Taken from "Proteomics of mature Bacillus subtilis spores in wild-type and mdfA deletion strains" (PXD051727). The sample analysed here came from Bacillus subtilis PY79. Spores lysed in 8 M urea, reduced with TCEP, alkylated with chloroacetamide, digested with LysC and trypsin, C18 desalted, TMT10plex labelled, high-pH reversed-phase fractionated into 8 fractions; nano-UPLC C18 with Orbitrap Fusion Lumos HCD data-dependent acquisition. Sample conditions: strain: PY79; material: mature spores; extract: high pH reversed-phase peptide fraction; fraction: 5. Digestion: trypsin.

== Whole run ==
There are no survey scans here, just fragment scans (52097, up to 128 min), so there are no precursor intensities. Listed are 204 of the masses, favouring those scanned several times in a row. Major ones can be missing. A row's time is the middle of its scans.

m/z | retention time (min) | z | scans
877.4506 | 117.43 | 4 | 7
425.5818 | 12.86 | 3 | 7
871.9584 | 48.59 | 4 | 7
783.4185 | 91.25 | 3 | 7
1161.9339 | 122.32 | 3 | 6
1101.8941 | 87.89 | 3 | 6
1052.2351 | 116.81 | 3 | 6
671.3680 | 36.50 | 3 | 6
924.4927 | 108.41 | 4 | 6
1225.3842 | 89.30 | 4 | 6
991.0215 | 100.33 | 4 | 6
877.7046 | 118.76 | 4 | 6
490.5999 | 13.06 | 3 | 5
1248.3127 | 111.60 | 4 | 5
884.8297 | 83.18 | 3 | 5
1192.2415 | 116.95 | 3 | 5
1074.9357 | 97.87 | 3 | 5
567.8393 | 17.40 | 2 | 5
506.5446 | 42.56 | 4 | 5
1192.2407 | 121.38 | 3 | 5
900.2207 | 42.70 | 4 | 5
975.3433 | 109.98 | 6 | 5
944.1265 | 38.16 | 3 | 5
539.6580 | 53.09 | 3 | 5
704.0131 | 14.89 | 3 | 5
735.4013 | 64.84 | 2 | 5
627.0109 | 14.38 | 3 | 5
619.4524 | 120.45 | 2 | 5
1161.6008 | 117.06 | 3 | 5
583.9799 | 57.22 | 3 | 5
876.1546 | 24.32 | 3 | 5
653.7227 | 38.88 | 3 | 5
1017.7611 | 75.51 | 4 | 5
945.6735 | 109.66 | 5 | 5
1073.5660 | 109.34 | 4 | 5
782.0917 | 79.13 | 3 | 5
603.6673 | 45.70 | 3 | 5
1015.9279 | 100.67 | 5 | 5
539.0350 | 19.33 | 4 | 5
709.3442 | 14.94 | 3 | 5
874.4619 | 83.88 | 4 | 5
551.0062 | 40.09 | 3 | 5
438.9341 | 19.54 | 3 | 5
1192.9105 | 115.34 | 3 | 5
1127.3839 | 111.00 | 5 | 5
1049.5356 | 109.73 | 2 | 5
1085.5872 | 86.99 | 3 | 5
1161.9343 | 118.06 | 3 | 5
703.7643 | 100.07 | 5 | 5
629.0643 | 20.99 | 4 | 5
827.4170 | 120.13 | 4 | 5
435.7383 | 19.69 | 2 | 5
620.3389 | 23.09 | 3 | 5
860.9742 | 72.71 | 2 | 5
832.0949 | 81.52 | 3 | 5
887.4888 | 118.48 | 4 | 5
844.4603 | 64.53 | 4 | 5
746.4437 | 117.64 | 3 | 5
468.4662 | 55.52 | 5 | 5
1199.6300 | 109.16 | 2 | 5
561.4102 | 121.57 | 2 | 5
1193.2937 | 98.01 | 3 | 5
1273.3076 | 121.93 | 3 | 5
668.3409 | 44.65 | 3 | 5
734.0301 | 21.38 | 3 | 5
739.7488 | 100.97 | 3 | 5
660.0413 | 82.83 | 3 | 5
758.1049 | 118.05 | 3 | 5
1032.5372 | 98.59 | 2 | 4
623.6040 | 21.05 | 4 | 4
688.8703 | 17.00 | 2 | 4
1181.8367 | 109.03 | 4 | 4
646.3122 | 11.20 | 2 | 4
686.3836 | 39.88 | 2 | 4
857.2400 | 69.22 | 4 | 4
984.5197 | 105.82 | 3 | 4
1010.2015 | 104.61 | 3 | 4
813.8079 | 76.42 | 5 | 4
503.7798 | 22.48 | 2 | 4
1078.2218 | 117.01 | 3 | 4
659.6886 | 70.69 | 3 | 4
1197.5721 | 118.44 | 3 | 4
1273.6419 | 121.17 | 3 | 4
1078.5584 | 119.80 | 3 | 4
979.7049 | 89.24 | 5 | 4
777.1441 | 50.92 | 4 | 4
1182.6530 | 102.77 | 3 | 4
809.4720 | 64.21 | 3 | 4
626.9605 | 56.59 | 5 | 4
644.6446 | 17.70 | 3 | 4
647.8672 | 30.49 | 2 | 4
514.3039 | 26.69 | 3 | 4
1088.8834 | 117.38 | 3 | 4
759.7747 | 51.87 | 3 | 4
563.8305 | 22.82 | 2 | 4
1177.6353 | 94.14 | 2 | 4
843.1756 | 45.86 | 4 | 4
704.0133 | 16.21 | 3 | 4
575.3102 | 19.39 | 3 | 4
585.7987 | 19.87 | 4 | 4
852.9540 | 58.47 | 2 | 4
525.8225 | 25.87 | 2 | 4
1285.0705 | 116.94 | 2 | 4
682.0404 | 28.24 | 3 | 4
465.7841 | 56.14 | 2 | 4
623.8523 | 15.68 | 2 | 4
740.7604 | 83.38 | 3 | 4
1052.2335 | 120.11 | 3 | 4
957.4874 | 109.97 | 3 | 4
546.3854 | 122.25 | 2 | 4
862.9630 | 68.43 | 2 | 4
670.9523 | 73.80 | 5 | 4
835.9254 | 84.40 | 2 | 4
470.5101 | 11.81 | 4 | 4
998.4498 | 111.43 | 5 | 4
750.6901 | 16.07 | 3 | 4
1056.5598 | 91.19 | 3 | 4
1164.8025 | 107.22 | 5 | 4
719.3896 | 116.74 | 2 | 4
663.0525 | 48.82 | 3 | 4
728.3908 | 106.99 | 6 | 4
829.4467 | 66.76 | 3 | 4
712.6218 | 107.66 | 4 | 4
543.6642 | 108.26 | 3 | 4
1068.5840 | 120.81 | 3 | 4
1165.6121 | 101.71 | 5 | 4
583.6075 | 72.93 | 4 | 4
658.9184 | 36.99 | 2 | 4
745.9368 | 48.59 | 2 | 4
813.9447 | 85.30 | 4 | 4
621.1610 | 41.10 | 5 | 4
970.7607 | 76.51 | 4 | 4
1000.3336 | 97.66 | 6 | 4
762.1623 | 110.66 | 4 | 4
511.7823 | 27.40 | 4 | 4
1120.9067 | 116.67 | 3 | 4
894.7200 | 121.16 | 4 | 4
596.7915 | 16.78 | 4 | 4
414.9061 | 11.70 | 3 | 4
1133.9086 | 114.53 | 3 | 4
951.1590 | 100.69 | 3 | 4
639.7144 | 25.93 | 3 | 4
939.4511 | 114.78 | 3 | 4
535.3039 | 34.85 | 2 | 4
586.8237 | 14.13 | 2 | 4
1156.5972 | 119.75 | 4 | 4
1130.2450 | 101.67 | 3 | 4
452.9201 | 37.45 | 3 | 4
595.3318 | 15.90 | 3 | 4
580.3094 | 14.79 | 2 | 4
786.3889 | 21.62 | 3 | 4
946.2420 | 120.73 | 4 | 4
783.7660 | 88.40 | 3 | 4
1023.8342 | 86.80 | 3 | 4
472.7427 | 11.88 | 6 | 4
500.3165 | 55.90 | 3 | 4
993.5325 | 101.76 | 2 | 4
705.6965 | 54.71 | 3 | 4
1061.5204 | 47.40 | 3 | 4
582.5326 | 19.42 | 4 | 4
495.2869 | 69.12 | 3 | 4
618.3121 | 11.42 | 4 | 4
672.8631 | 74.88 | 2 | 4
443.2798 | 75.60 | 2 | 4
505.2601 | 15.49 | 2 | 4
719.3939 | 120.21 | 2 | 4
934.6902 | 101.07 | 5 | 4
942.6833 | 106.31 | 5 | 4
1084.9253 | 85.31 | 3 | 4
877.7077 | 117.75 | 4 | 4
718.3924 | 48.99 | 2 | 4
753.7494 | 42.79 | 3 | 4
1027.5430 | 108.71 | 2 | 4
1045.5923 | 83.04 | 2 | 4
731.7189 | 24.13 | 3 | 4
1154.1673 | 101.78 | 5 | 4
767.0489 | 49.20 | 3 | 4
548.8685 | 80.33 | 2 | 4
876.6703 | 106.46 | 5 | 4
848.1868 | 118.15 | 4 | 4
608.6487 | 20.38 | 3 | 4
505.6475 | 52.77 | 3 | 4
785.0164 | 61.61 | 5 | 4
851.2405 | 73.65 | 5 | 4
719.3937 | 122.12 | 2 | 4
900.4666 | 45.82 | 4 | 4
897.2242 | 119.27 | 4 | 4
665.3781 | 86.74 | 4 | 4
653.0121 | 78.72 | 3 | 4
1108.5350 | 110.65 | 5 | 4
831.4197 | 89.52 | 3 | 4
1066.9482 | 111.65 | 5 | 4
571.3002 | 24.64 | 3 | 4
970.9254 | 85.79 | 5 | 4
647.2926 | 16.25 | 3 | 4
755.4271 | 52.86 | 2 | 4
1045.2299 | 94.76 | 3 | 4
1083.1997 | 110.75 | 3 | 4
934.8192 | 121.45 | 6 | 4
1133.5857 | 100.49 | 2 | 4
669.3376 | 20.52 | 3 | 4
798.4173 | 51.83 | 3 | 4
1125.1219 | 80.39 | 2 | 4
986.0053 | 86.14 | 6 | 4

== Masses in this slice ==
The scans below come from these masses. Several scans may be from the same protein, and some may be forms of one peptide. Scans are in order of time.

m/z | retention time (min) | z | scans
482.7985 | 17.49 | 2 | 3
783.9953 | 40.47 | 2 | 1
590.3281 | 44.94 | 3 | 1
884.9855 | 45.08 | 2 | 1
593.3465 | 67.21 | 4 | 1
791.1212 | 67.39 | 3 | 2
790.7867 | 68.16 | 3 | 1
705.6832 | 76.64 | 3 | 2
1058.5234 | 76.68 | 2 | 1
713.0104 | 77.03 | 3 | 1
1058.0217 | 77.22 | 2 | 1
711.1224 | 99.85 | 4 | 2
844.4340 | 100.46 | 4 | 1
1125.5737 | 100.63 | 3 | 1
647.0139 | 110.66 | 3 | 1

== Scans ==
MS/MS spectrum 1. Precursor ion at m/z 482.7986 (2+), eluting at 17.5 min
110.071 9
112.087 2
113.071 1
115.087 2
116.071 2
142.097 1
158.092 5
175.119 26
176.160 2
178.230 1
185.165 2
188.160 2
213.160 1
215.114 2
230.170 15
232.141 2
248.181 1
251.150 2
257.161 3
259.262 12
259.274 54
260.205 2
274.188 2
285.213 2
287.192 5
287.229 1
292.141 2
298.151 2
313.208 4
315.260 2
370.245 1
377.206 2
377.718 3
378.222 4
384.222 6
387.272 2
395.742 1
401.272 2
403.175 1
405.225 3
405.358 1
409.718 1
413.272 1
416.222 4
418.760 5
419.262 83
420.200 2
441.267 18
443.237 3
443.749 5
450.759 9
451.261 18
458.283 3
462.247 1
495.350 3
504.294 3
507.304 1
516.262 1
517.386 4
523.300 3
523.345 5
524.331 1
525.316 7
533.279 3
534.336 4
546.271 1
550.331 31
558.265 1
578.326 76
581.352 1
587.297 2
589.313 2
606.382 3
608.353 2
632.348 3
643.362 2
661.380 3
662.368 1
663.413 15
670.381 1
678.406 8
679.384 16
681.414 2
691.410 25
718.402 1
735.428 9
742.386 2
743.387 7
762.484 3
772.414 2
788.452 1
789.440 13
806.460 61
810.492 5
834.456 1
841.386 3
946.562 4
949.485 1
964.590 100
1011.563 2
Best match: [TMT6plex]-GPGHLVR
Estimated confidence: confident
Alternatives: none
Marked peaks:
y1 175.119
y2 274.188
y3 387.272
y4 524.331
y5 581.352
y6 678.406
b1 287.192
b3 441.267
b4 578.326
b5 691.410
b6++ 395.742
y1-NH3 158.092
y2-NH3 257.161
y3-NH3 370.245
y4-NH3 507.304
y6-NH3 661.380
a3 413.272
a4 550.331
a5 663.413
parent 964.590
int PGH 292.141
int PGHL 405.225
int PGHLV 504.294
Imm-H 110.071
Imm-R-NH3 112.087
intact tag 230.170

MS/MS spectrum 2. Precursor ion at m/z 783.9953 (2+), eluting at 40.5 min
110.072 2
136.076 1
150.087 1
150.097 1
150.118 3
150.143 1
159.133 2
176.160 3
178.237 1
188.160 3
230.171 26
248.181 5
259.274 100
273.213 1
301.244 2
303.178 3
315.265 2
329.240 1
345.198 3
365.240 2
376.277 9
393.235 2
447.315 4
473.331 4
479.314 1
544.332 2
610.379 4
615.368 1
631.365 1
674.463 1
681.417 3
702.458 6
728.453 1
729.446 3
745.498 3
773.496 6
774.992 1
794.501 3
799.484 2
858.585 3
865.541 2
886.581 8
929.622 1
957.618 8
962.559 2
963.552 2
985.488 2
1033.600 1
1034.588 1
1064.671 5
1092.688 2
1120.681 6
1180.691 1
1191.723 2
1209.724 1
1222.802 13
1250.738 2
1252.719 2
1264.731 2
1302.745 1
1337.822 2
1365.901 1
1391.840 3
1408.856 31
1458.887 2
Best match: [TMT6plex]-DK[TMT6plex]ALAYAK[TMT6plex]
Estimated confidence: confident
Alternatives: none
Marked peaks:
y1 376.277
y2 447.315
y3 610.379
y4 681.417
y5 794.501
y6 865.541
y7 1222.802
b1 345.198
b2 702.458
b3 773.496
b4 886.581
b5 957.618
b5++ 479.314
b6 1120.681
b7 1191.723
a2 674.463
a3 745.498
a4 858.585
a5 929.622
a6 1092.688
parent-H2O++ 774.992
Imm-Y 136.076
intact tag 230.171

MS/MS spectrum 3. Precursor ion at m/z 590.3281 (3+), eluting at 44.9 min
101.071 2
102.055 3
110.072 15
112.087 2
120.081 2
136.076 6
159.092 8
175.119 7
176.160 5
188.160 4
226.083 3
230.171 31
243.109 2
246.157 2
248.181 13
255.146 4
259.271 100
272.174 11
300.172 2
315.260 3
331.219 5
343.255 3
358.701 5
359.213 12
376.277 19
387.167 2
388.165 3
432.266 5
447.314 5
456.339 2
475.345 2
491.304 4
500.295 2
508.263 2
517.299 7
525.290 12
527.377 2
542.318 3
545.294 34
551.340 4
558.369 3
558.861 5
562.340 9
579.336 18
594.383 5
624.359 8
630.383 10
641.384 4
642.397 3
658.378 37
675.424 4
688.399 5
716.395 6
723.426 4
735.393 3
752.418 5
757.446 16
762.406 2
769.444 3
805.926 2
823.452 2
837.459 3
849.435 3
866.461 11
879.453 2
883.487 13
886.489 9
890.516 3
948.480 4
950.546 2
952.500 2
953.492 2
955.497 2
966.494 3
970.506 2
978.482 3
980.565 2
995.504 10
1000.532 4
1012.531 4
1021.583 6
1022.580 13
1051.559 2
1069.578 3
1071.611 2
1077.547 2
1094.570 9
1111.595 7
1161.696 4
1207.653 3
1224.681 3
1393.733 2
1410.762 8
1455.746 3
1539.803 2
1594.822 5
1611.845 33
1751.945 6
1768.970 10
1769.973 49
Best match: [TMT6plex]-EWIVENQVNRPR
Estimated confidence: confident
Alternatives: none
Marked peaks:
y1 175.119
y2 272.174
y4 542.318
y5 641.384
y6 769.444
y7 883.487
y8 1012.531
y9 1111.595
y10 1224.681
y11 1410.762
b1 359.213
b2 545.294
b3 658.378
b4 757.446
b5 886.489
b6 1000.532
y2-NH3 255.146
y4-NH3 525.290
y5-NH3 624.359
y6-NH3 752.418
y7-NH3 866.461
y8-NH3 995.504
y9-NH3 1094.570
y10-NH3 1207.653
y11-NH3 1393.733
a1 331.219
a2 517.299
a3 630.383
parent 1768.970
Imm-Q 101.071
Imm-E 102.055
Imm-R-NH3 112.087
Imm-W 159.092
intact tag 230.171

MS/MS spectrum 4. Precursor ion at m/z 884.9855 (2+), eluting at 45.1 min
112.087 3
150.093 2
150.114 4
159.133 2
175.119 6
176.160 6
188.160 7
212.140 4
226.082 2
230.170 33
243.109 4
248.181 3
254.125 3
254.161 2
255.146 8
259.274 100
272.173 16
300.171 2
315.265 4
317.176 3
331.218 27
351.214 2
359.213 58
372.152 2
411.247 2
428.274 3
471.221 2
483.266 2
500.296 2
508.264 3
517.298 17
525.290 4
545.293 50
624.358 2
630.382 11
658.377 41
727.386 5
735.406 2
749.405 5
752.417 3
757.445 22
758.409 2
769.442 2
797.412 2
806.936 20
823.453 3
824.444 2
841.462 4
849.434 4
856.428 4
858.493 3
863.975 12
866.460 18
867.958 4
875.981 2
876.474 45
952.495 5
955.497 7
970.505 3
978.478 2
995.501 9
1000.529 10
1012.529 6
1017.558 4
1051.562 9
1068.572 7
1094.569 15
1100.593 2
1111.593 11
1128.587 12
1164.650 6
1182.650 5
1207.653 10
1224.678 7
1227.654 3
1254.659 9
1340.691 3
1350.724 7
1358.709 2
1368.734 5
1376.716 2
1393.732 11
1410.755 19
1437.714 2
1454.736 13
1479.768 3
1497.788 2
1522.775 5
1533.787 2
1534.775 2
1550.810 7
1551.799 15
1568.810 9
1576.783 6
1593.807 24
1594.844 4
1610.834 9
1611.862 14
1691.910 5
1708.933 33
Same neutral mass as scan 3, in a different charge state and at about the same time. Recurring here: scan 3's b6, y1, y2, y6, y8, y9, y10 and y11.
Best match: [TMT6plex]-EWIVENQVNRPR
Estimated confidence: confident
Alternatives: none
Marked peaks:
y1 175.119
y2 272.173
y3 428.274
y6 769.442
y8 1012.529
y9 1111.593
y10 1224.678
y11 1410.755
b1 359.213
b2 545.293
b3 658.377
b4 757.445
b6 1000.529
b7 1128.587
b8 1227.654
b10 1497.788
b10++ 749.405
b11 1594.844
y2-H2O 254.161
y2-NH3 255.146
y3-NH3 411.247
y4-NH3 525.290
y5-NH3 624.358
y6-NH3 752.417
y7-NH3 866.460
y8-NH3 995.501
y9-NH3 1094.569
y10-NH3 1207.653
y11-NH3 1393.732
a1 331.218
a2 517.298
a3 630.382
a7 1100.593
parent-H2O++ 875.981
parent-NH3++ 876.474
int NQ 243.109
int WI 300.171
int ENQ 372.152
int VENQ 471.221
Imm-R-NH3 112.087
intact tag 230.170

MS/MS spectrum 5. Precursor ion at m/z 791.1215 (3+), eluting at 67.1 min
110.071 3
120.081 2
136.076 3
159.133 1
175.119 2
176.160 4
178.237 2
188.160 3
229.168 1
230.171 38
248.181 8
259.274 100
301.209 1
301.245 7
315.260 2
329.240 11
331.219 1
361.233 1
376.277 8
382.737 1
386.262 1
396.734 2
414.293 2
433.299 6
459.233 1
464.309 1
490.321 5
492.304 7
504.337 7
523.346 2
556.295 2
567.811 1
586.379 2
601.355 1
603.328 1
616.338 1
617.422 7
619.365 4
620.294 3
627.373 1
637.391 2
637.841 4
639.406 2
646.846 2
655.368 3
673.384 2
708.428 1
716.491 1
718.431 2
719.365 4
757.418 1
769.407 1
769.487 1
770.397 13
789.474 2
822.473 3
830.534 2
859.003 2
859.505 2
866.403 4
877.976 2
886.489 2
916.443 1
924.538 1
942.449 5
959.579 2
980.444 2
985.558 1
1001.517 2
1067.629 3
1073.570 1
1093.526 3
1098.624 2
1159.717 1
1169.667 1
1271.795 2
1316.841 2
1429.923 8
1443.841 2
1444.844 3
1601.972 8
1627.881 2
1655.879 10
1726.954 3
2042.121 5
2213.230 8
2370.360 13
Best match: [TMT6plex]-VYYN[Deamidated]GDIK[TMT6plex]ENVLAGK[TMT6plex]
Estimated confidence: confident
Alternatives: none
Marked peaks:
y1 376.277
y2 433.299
y3 504.337
y4 617.422
y5 716.491
y6 830.534
y7 959.579
y8 1316.841
y9 1429.923
y11 1601.972
y12++ 859.003
b1 329.240
b2 492.304
b3 655.368
b4 770.397
b6 942.449
b10 1655.879
b11++ 877.976
a1 301.245
a2 464.309
a3 627.373
a10 1627.881
int DIK[TMT6plex] 586.379
int K[TMT6plex]EN 601.355
Imm-Y 136.076
intact tag 230.171
y12++ M+1 859.505

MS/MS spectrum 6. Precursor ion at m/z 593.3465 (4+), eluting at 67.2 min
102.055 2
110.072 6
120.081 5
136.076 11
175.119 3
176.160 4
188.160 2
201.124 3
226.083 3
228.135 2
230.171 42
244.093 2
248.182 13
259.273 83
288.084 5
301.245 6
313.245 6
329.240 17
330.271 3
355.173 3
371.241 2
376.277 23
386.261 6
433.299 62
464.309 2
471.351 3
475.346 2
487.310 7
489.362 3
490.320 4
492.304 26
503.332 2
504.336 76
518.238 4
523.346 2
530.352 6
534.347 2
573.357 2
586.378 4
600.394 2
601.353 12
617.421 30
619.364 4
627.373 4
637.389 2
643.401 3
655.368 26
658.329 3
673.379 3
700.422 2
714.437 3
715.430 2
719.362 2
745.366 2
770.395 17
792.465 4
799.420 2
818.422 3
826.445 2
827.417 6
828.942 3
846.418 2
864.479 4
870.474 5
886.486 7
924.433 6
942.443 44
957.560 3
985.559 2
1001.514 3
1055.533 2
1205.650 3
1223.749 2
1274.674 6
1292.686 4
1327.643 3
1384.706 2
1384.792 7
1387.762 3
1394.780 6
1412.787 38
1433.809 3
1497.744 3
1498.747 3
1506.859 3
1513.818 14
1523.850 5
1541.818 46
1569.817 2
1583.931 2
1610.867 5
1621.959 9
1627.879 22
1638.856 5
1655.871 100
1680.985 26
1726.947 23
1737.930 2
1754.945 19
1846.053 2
Relative to scan 5, the neutral mass is about 0.99 Da lighter. The peaks in common include scan 5's b1, b2, b3, y1, y2, y3 and y4.
Best match: [TMT6plex]-VYYNGDIK[TMT6plex]ENVLAGK[TMT6plex]
Estimated confidence: confident
Alternatives: none
Marked peaks:
y1 376.277
y2 433.299
y3 504.336
y4 617.421
b1 329.240
b2 492.304
b3 655.368
y3-NH3 487.310
y4-NH3 600.394
b6-NH3 924.433
b8-NH3 1394.780
a1 301.245
a2 464.309
a3 627.373
int DIK[TMT6plex] 586.378
int K[TMT6plex]EN 601.353
int GDIK[TMT6plex] 643.401
int K[TMT6plex]ENV 700.422
int IK[TMT6plex]EN 714.437
Imm-E 102.055
Imm-Y 136.076
intact tag 230.171

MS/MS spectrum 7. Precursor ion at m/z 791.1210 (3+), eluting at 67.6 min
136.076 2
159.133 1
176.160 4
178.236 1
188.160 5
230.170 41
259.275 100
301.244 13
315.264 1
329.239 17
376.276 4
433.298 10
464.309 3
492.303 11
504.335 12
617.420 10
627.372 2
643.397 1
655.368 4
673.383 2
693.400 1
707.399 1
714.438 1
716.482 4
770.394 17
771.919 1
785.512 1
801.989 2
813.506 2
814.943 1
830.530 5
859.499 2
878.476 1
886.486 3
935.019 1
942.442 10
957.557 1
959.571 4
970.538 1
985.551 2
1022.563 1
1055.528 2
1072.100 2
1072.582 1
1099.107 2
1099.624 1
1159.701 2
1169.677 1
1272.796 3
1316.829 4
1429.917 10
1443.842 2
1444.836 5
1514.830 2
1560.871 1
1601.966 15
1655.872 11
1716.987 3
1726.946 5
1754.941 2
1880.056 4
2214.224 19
Same precursor as scan 5. Recurring here: scan 5's y3, y4, y5, y6, y7, y8, y9 and y11.
Best match: [TMT6plex]-VYYN[Deamidated]GDIK[TMT6plex]ENVLAGK[TMT6plex]
Estimated confidence: confident
Alternatives: none
Marked peaks:
y1 376.276
y2 433.298
y3 504.335
y4 617.420
y5 716.482
y6 830.530
y7 959.571
y8 1316.829
y9 1429.917
y11 1601.966
y12 1716.987
y13 1880.056
b1 329.239
b2 492.303
b3 655.368
b4 770.394
b6 942.442
b7 1055.528
b10 1655.872
b11 1754.941
y6-NH3 813.506
a1 301.244
a2 464.309
a3 627.372
a11 1726.946
int GDIK[TMT6plex] 643.397
int IK[TMT6plex]EN 714.438
Imm-Y 136.076
intact tag 230.170

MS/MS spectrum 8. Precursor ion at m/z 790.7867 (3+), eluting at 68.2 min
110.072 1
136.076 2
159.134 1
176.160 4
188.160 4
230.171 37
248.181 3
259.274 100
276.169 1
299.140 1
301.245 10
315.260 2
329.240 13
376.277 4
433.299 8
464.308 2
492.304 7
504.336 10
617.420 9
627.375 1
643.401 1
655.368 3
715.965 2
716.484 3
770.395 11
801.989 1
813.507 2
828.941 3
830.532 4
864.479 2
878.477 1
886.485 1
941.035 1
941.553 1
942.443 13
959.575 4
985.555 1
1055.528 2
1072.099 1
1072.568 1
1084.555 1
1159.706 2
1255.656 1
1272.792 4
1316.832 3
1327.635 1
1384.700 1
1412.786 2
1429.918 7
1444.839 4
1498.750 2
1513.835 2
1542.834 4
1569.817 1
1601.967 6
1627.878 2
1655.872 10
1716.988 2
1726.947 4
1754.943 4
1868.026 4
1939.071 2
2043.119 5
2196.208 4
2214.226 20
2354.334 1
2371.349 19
The same neutral mass as scan 6, at another charge. Shared peaks include that scan's b1, b2, b3, y1, y2, y3 and y4.
Best match: [TMT6plex]-VYYNGDIK[TMT6plex]ENVLAGK[TMT6plex]
Estimated confidence: fairly confident
Alternatives: none
Marked peaks:
y1 376.277
y2 433.299
y3 504.336
y4 617.420
y5 716.484
y6 830.532
y7 959.575
y8 1316.832
y9 1429.918
y11 1601.967
b1 329.240
b2 492.304
b3 655.368
y6-NH3 813.507
a1 301.245
a2 464.308
a3 627.375
int GDIK[TMT6plex] 643.401
Imm-Y 136.076
intact tag 230.171

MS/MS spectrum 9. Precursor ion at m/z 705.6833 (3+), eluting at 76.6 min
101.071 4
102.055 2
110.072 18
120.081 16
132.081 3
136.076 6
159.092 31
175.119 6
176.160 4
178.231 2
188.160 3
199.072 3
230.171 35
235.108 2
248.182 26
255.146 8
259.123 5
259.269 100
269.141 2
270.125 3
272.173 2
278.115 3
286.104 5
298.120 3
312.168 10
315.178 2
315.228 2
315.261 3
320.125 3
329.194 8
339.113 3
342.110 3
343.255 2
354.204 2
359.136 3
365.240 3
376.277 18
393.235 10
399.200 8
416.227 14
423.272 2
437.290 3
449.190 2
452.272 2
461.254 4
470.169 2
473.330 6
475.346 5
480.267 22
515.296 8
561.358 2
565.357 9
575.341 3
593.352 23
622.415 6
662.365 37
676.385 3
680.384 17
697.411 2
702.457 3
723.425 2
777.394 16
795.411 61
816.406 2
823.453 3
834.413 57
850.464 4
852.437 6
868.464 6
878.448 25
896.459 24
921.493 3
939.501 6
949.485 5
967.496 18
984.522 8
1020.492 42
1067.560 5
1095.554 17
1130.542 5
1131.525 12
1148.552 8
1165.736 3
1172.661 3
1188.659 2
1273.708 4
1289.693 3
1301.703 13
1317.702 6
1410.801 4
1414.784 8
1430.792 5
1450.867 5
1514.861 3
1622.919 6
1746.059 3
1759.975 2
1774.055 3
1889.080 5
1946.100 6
Best match: [TMT6plex]-YSISDTAQWGDFVSGPR
Estimated confidence: confident
Alternatives: none
Marked peaks:
y1 175.119
y2 272.173
y3 329.194
y4 416.227
y5 515.296
y6 662.365
y7 777.394
y8 834.413
y9 1020.492
y10 1148.552
b1 393.235
b2 480.267
b3 593.352
b4 680.384
b5 795.411
b6 896.459
b7 967.496
b8 1095.554
y2-NH3 255.146
y3-NH3 312.168
y4-NH3 399.200
y8-H2O 816.406
y10-H2O 1130.542
y10-NH3 1131.525
b3-H2O 575.341
b6-H2O 878.448
b7-H2O 949.485
a1 365.240
a2 452.272
a3 565.357
a6 868.464
a7 939.501
a8 1067.560
int GDF 320.125
int WGD 359.136
Imm-Q 101.071
Imm-F 120.081
Imm-Y 136.076
Imm-W 159.092
intact tag 230.171

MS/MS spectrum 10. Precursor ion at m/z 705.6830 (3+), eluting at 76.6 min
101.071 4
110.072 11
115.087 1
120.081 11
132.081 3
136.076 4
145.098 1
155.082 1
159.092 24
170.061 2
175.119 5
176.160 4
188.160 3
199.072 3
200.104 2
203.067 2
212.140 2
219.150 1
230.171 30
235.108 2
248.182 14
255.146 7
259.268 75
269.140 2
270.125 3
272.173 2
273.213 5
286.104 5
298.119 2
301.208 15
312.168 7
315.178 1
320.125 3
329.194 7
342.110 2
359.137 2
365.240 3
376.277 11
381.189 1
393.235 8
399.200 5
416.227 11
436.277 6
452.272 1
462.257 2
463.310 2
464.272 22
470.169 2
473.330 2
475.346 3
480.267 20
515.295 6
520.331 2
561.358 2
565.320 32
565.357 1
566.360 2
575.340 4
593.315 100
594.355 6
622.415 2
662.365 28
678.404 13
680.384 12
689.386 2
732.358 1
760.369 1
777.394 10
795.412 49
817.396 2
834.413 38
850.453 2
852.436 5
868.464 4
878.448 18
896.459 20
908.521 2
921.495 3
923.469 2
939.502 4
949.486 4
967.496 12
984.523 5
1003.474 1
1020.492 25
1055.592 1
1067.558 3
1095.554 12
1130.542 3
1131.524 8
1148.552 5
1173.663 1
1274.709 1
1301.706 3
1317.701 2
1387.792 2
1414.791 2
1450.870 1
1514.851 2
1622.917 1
Same precursor as scan 9 and at about the same time. Recurring here: scan 9's y3, y4, y5, y6, y7, y8, y9 and y10.
Best match: [TMT6plex]-YSISDTAQWGDFVSGPR
Estimated confidence: confident
Alternatives: none
Marked peaks:
y1 175.119
y2 272.173
y3 329.194
y4 416.227
y5 515.295
y6 662.365
y7 777.394
y8 834.413
y9 1020.492
y10 1148.552
b1 393.235
b2 480.267
b4 680.384
b5 795.412
b6 896.459
b7 967.496
b8 1095.554
y2-NH3 255.146
y3-NH3 312.168
y4-NH3 399.200
y4-NH3++ 200.104
y7-NH3 760.369
y9-NH3 1003.474
y10-H2O 1130.542
y10-NH3 1131.524
b2-H2O 462.257
b3-H2O 575.340
b6-H2O 878.448
b7-H2O 949.486
a1 365.240
a2 452.272
a3 565.357
a6 868.464
a7 939.502
a8 1067.558
int GP 155.082
int SD 203.067
int GDF 320.125
int WGD 359.137
Imm-Q 101.071
Imm-F 120.081
Imm-Y 136.076
Imm-W 159.092
intact tag 230.171

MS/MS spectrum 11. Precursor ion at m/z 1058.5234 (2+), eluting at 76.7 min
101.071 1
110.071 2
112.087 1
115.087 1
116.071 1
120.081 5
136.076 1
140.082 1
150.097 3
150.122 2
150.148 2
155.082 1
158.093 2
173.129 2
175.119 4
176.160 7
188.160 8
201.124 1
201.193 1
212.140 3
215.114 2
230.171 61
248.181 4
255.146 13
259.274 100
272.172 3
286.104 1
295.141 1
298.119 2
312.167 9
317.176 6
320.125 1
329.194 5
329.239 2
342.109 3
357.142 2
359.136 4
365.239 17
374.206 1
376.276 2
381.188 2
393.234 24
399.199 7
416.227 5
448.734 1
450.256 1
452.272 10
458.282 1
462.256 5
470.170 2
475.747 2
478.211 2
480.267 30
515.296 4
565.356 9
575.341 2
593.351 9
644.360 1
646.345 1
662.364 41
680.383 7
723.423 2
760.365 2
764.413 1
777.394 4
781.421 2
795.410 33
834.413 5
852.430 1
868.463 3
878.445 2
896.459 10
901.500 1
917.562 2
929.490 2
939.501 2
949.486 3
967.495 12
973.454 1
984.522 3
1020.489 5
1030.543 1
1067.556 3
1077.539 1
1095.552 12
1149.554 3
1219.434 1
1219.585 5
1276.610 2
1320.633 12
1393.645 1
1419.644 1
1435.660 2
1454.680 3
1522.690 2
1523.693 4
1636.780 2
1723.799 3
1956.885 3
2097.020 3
Best match: [TMT6plex]-YSISDTAQWGDFVSGPR isolated at M+1
Estimated confidence: confident
Alternatives: none
Marked peaks:
y1 175.119
y2 272.172
y3 329.194
y4 416.227
y5 515.296
y6 662.364
y7 777.394
y8 834.413
y9 1020.489
y11 1219.585
y12 1320.633
y13 1435.660
y14 1522.690
b1 393.234
b2 480.267
b3 593.351
b4 680.383
b5 795.410
b6 896.459
b7 967.495
b8 1095.552
y1-NH3 158.093
y2-NH3 255.146
y3-NH3 312.167
y4-NH3 399.199
y7-NH3 760.365
b2-H2O 462.256
b3-H2O 575.341
b6-H2O 878.445
b7-H2O 949.486
b8-H2O 1077.539
a1 365.239
a2 452.272
a3 565.356
a6 868.463
a7 939.501
a8 1067.556
int GP 155.082
int SI-CO 173.129
int SI 201.124
int GDF 320.125
int WGD 359.136
Imm-Q 101.071
Imm-R-NH3 112.087
Imm-F 120.081
Imm-Y 136.076
intact tag 230.171
y14 M+1 1523.693

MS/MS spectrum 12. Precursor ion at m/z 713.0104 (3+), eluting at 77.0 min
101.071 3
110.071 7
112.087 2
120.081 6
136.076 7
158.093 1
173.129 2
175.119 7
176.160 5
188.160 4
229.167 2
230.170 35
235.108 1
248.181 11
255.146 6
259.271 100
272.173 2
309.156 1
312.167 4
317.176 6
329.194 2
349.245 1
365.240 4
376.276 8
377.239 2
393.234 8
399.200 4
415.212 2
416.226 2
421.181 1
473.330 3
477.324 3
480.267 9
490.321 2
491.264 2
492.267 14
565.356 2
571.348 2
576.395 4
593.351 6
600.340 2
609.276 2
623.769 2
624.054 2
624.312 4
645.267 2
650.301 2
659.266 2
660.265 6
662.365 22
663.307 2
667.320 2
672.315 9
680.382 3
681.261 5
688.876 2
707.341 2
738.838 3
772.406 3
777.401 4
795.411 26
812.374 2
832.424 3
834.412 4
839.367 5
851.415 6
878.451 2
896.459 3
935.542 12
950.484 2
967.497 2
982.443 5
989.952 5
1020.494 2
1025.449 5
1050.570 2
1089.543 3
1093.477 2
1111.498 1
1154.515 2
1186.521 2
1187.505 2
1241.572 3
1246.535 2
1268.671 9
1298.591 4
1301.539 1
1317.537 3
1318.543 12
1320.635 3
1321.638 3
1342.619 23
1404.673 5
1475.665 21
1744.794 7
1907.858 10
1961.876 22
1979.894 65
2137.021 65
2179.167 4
Best match: unidentified

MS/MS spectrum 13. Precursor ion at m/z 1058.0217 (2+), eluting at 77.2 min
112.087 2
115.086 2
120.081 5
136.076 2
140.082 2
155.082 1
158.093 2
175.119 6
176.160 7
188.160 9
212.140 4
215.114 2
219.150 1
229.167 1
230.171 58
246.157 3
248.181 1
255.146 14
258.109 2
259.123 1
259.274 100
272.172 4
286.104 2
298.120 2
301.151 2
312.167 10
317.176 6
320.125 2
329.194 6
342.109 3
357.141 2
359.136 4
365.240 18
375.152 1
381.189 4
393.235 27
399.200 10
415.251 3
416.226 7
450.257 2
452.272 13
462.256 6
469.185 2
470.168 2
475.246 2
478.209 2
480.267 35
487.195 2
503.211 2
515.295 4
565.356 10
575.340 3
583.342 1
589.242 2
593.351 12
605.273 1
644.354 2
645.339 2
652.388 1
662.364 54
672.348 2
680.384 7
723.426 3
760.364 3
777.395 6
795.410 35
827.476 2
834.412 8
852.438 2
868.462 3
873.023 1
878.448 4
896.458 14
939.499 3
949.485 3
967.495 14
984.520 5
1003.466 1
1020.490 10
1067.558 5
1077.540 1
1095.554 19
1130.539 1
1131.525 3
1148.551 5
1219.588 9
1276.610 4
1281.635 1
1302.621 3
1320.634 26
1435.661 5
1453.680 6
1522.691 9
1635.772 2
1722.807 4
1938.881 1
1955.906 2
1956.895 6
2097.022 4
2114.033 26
Same neutral mass as scan 9, in a different charge state. Shared peaks include that scan's y3, y4, y5, y6, y7, y8, y9 and y10.
Best match: [TMT6plex]-YSISDTAQWGDFVSGPR
Estimated confidence: confident
Alternatives: none
Marked peaks:
y1 175.119
y2 272.172
y3 329.194
y4 416.226
y5 515.295
y6 662.364
y7 777.395
y8 834.412
y9 1020.490
y10 1148.551
y11 1219.588
y12 1320.634
y13 1435.661
y14 1522.691
y15 1635.772
y16 1722.807
b1 393.235
b2 480.267
b3 593.351
b4 680.384
b5 795.410
b6 896.458
b7 967.495
b8 1095.554
b9 1281.635
b11 1453.680
y1-NH3 158.093
y2-NH3 255.146
y3-NH3 312.167
y4-NH3 399.200
y6-H2O 644.354
y6-NH3 645.339
y7-NH3 760.364
y9-NH3 1003.466
y10-H2O 1130.539
y10-NH3 1131.525
y12-H2O 1302.621
b2-H2O 462.256
b3-H2O 575.340
b6-H2O 878.448
b7-H2O 949.485
b8-H2O 1077.540
a1 365.240
a2 452.272
a3 565.356
a4 652.388
a6 868.462
a7 939.499
a8 1067.558
int GP 155.082
int TAQ 301.151
int GDF 320.125
int WGD 359.136
int SDTA 375.152
int QWGD 487.195
Imm-R-NH3 112.087
Imm-F 120.081
Imm-Y 136.076
intact tag 230.171

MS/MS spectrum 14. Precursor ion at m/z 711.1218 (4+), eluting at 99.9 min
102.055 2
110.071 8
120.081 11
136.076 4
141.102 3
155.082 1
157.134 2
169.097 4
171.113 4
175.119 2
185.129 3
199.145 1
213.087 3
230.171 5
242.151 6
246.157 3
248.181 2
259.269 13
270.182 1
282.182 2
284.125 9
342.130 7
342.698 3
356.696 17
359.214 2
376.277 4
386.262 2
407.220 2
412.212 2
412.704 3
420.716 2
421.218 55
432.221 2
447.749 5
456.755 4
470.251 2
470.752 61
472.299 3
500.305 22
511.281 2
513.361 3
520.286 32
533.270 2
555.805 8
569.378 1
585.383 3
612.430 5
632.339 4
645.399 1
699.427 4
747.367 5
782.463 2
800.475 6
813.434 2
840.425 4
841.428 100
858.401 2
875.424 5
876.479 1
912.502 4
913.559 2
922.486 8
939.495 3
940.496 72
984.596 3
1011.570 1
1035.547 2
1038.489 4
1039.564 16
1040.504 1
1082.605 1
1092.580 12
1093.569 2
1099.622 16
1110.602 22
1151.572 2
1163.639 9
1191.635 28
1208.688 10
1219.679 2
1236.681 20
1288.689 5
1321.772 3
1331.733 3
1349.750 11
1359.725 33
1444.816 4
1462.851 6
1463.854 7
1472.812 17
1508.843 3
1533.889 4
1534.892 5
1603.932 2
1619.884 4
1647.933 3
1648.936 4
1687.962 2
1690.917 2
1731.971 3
Best match: [TMT6plex]-RTYEQGAGVPALFAIYQDVTGEAR
Estimated confidence: confident
Alternatives: none
Marked peaks:
y1 175.119
y2 246.157
y4 432.221
y5 533.270
y6 632.339
y7 747.367
y8 875.424
y9 1038.489
y10 1151.572
y18++ 939.495
b7 1035.547
b9 1191.635
b10 1288.689
b11 1359.725
b12 1472.812
b13 1619.884
b14 1690.917
y8-NH3 858.401
a9 1163.639
a11 1331.733
a12 1444.816
Imm-E 102.055
Imm-F 120.081
Imm-Y 136.076
intact tag 230.171

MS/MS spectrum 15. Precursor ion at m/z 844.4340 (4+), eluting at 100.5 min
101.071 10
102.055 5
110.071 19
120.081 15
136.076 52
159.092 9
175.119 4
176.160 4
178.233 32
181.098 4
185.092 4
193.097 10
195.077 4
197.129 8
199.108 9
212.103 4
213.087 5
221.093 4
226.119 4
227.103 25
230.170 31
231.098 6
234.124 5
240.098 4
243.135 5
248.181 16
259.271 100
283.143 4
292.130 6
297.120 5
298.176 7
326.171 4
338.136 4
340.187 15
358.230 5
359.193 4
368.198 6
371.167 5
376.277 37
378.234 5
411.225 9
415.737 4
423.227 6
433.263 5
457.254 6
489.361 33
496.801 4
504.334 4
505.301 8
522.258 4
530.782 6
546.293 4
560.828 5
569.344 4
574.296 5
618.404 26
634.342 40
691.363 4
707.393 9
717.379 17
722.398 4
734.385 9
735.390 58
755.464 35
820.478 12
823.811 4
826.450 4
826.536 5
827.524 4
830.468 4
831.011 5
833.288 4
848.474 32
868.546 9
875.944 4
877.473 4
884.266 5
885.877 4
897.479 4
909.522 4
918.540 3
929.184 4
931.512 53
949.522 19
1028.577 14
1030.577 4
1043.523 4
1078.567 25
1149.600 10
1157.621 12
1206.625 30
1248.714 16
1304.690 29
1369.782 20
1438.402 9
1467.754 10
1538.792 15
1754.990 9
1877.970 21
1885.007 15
Best match: [TMT6plex]-AGFETLTEAGYQPELAYFEC[Carbamidomethyl]LHELK[TMT6plex]
Estimated confidence: confident
Alternatives: none
Marked peaks:
y1 376.277
y2 489.361
y3 618.404
y4 755.464
y4++ 378.234
y5 868.546
y6 1028.577
y7 1157.621
y8 1304.690
y9 1467.754
y9++ 734.385
y10 1538.792
y11++ 826.450
y13 1877.970
b2 358.230
b3 505.301
b4 634.342
b5 735.390
b6 848.474
b7 949.522
b8 1078.567
b9 1149.600
b10 1206.625
b5-H2O 717.379
b6-H2O 830.468
b7-H2O 931.512
a5 707.393
a6 820.478
int GY-CO 193.097
int PE-CO 199.108
int ET-H2O 213.087
int GY 221.093
int QP 226.119
int PE 227.103
int ET 231.098
int EL 243.135
int YQ 292.130
int PEL 340.187
int PELA 411.225
Imm-Q 101.071
Imm-E 102.055
Imm-H 110.071
Imm-F 120.081
Imm-Y 136.076
intact tag 230.170

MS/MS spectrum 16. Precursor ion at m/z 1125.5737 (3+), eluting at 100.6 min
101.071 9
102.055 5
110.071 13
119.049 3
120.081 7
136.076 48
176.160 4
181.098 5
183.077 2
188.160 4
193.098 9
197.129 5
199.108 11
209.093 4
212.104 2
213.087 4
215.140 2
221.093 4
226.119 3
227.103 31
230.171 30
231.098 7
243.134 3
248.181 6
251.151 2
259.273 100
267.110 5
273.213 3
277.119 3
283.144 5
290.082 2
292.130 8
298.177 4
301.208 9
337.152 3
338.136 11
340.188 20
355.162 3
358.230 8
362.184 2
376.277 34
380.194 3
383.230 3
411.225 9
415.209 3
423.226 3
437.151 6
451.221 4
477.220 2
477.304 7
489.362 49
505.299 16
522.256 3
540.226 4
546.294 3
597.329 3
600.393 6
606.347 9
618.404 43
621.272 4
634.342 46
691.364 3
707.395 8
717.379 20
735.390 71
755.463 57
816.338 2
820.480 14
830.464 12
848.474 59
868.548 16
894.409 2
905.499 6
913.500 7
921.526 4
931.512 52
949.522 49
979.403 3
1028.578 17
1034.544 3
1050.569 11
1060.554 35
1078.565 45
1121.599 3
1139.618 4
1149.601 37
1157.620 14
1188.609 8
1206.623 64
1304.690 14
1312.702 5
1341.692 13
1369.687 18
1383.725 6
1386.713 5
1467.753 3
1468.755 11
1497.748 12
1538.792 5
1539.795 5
The same neutral mass as scan 15, at another charge and at about the same time. Recurring here: that scan's y3, y4, y5, y6, y7, y8, y9 and y10.
Best match: [TMT6plex]-AGFETLTEAGYQPELAYFEC[Carbamidomethyl]LHELK[TMT6plex]
Estimated confidence: confident
Alternatives: none
Marked peaks:
y1 376.277
y2 489.362
y3 618.404
y4 755.463
y5 868.548
y6 1028.578
y7 1157.620
y8 1304.690
y9 1467.753
y10 1538.792
b1 301.208
b2 358.230
b3 505.299
b4 634.342
b5 735.390
b6 848.474
b7 949.522
b8 1078.565
b9 1149.601
b10 1206.623
b11 1369.687
b12 1497.748
y3-H2O 600.393
y7-H2O 1139.618
b5-H2O 717.379
b6-H2O 830.464
b7-H2O 931.512
b8-H2O 1060.554
b10-H2O 1188.609
a1 273.213
a3 477.304
a4 606.347
a5 707.395
a6 820.480
a7 921.526
a8 1050.569
a11 1341.692
int GY-CO 193.098
int TL-H2O 197.129
int PE-CO 199.108
int PE-H2O 209.093
int ET-H2O 213.087
int TL 215.140
int GY 221.093
int QP 226.119
int PE 227.103
int ET 231.098
int EL 243.134
int LH 251.151
int HE 267.110
int FE 277.119
int EC[Carbamidomethyl] 290.082
int YQ 292.130
int QPE-H2O 337.152
int PEL 340.188
int QPE 355.162
int LHE-H2O 362.184
int LHE 380.194
int PELA 411.225
int FEC[Carbamidomethyl] 437.151
int EC[Carbamidomethyl]LH 540.226
Imm-Q 101.071
Imm-E 102.055
Imm-H 110.071
Imm-F 120.081
Imm-Y 136.076
intact tag 230.171
y10 M+1 1539.795

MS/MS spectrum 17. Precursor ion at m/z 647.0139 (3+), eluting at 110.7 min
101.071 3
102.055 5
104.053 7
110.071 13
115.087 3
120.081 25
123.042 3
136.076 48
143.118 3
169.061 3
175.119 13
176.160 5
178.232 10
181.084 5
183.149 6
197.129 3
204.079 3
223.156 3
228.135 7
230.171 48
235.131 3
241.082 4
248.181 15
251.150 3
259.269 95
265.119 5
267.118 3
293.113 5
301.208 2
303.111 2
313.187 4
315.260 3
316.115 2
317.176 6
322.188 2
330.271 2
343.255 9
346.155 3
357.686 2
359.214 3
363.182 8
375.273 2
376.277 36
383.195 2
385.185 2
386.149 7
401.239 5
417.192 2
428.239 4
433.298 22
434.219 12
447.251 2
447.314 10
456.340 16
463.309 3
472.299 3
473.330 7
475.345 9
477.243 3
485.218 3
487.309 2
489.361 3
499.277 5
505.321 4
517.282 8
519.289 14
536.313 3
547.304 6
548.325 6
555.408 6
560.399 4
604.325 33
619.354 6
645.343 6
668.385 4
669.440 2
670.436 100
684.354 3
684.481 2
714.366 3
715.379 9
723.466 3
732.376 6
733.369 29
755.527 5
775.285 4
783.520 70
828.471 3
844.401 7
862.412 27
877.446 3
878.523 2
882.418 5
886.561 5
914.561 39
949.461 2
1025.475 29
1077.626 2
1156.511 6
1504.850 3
Best match: [TMT6plex]-LIVDLMYEEGLAGMR
Estimated confidence: confident
Alternatives: none
Marked peaks:
y1 175.119
y3 363.182
y4 434.219
y5 547.304
y6 604.325
y7 733.369
y8 862.412
y9 1025.475
y10 1156.511
b1 343.255
b2 456.340
b3 555.408
b4 670.436
b5 783.520
b6 914.561
b7 1077.626
y3-NH3 346.155
y4-NH3 417.192
y8-H2O 844.401
a1 315.260
a5 755.527
a6 886.561
int YE-CO 265.119
int YE 293.113
int EEG 316.115
Imm-E 102.055
Imm-M 104.053
Imm-Y 136.076
intact tag 230.171

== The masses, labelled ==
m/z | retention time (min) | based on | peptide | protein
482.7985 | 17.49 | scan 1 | [TMT6plex]-GPGHLVR | ilvC
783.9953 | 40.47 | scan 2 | [TMT6plex]-DK[TMT6plex]ALAYAK[TMT6plex] | ilvC
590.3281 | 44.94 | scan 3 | [TMT6plex]-EWIVENQVNRPR | ilvC
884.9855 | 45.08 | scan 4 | [TMT6plex]-EWIVENQVNRPR | ilvC
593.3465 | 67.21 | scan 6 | [TMT6plex]-VYYNGDIK[TMT6plex]ENVLAGK[TMT6plex] | ilvC
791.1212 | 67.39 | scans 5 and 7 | [TMT6plex]-VYYN[Deamidated]GDIK[TMT6plex]ENVLAGK[TMT6plex] | ilvC
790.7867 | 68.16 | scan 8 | [TMT6plex]-VYYNGDIK[TMT6plex]ENVLAGK[TMT6plex] | ilvC
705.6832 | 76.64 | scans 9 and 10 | [TMT6plex]-YSISDTAQWGDFVSGPR | ilvC
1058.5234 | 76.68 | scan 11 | [TMT6plex]-YSISDTAQWGDFVSGPR isolated at M+1 | ilvC
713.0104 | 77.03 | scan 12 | unassigned | -
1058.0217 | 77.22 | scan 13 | [TMT6plex]-YSISDTAQWGDFVSGPR | ilvC
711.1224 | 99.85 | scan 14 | [TMT6plex]-RTYEQGAGVPALFAIYQDVTGEAR | ilvC
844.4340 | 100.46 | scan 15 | [TMT6plex]-AGFETLTEAGYQPELAYFEC[Carbamidomethyl]LHELK[TMT6plex] | ilvC
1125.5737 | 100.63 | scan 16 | [TMT6plex]-AGFETLTEAGYQPELAYFEC[Carbamidomethyl]LHELK[TMT6plex] | ilvC
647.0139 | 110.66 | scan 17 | [TMT6plex]-LIVDLMYEEGLAGMR | ilvC

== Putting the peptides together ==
- Scans 1, 2, 3, 4, 5, 6, 7, 8, 9, 10, 11, 13, 14, 15, 16 and 17: 8 peptides of Ketol-acid reductoisomerase (NADP(+)) (ilvC, P37253). These scans cover residues 4-18, 131-169, 208-264 and 289-300 of its 342 residues.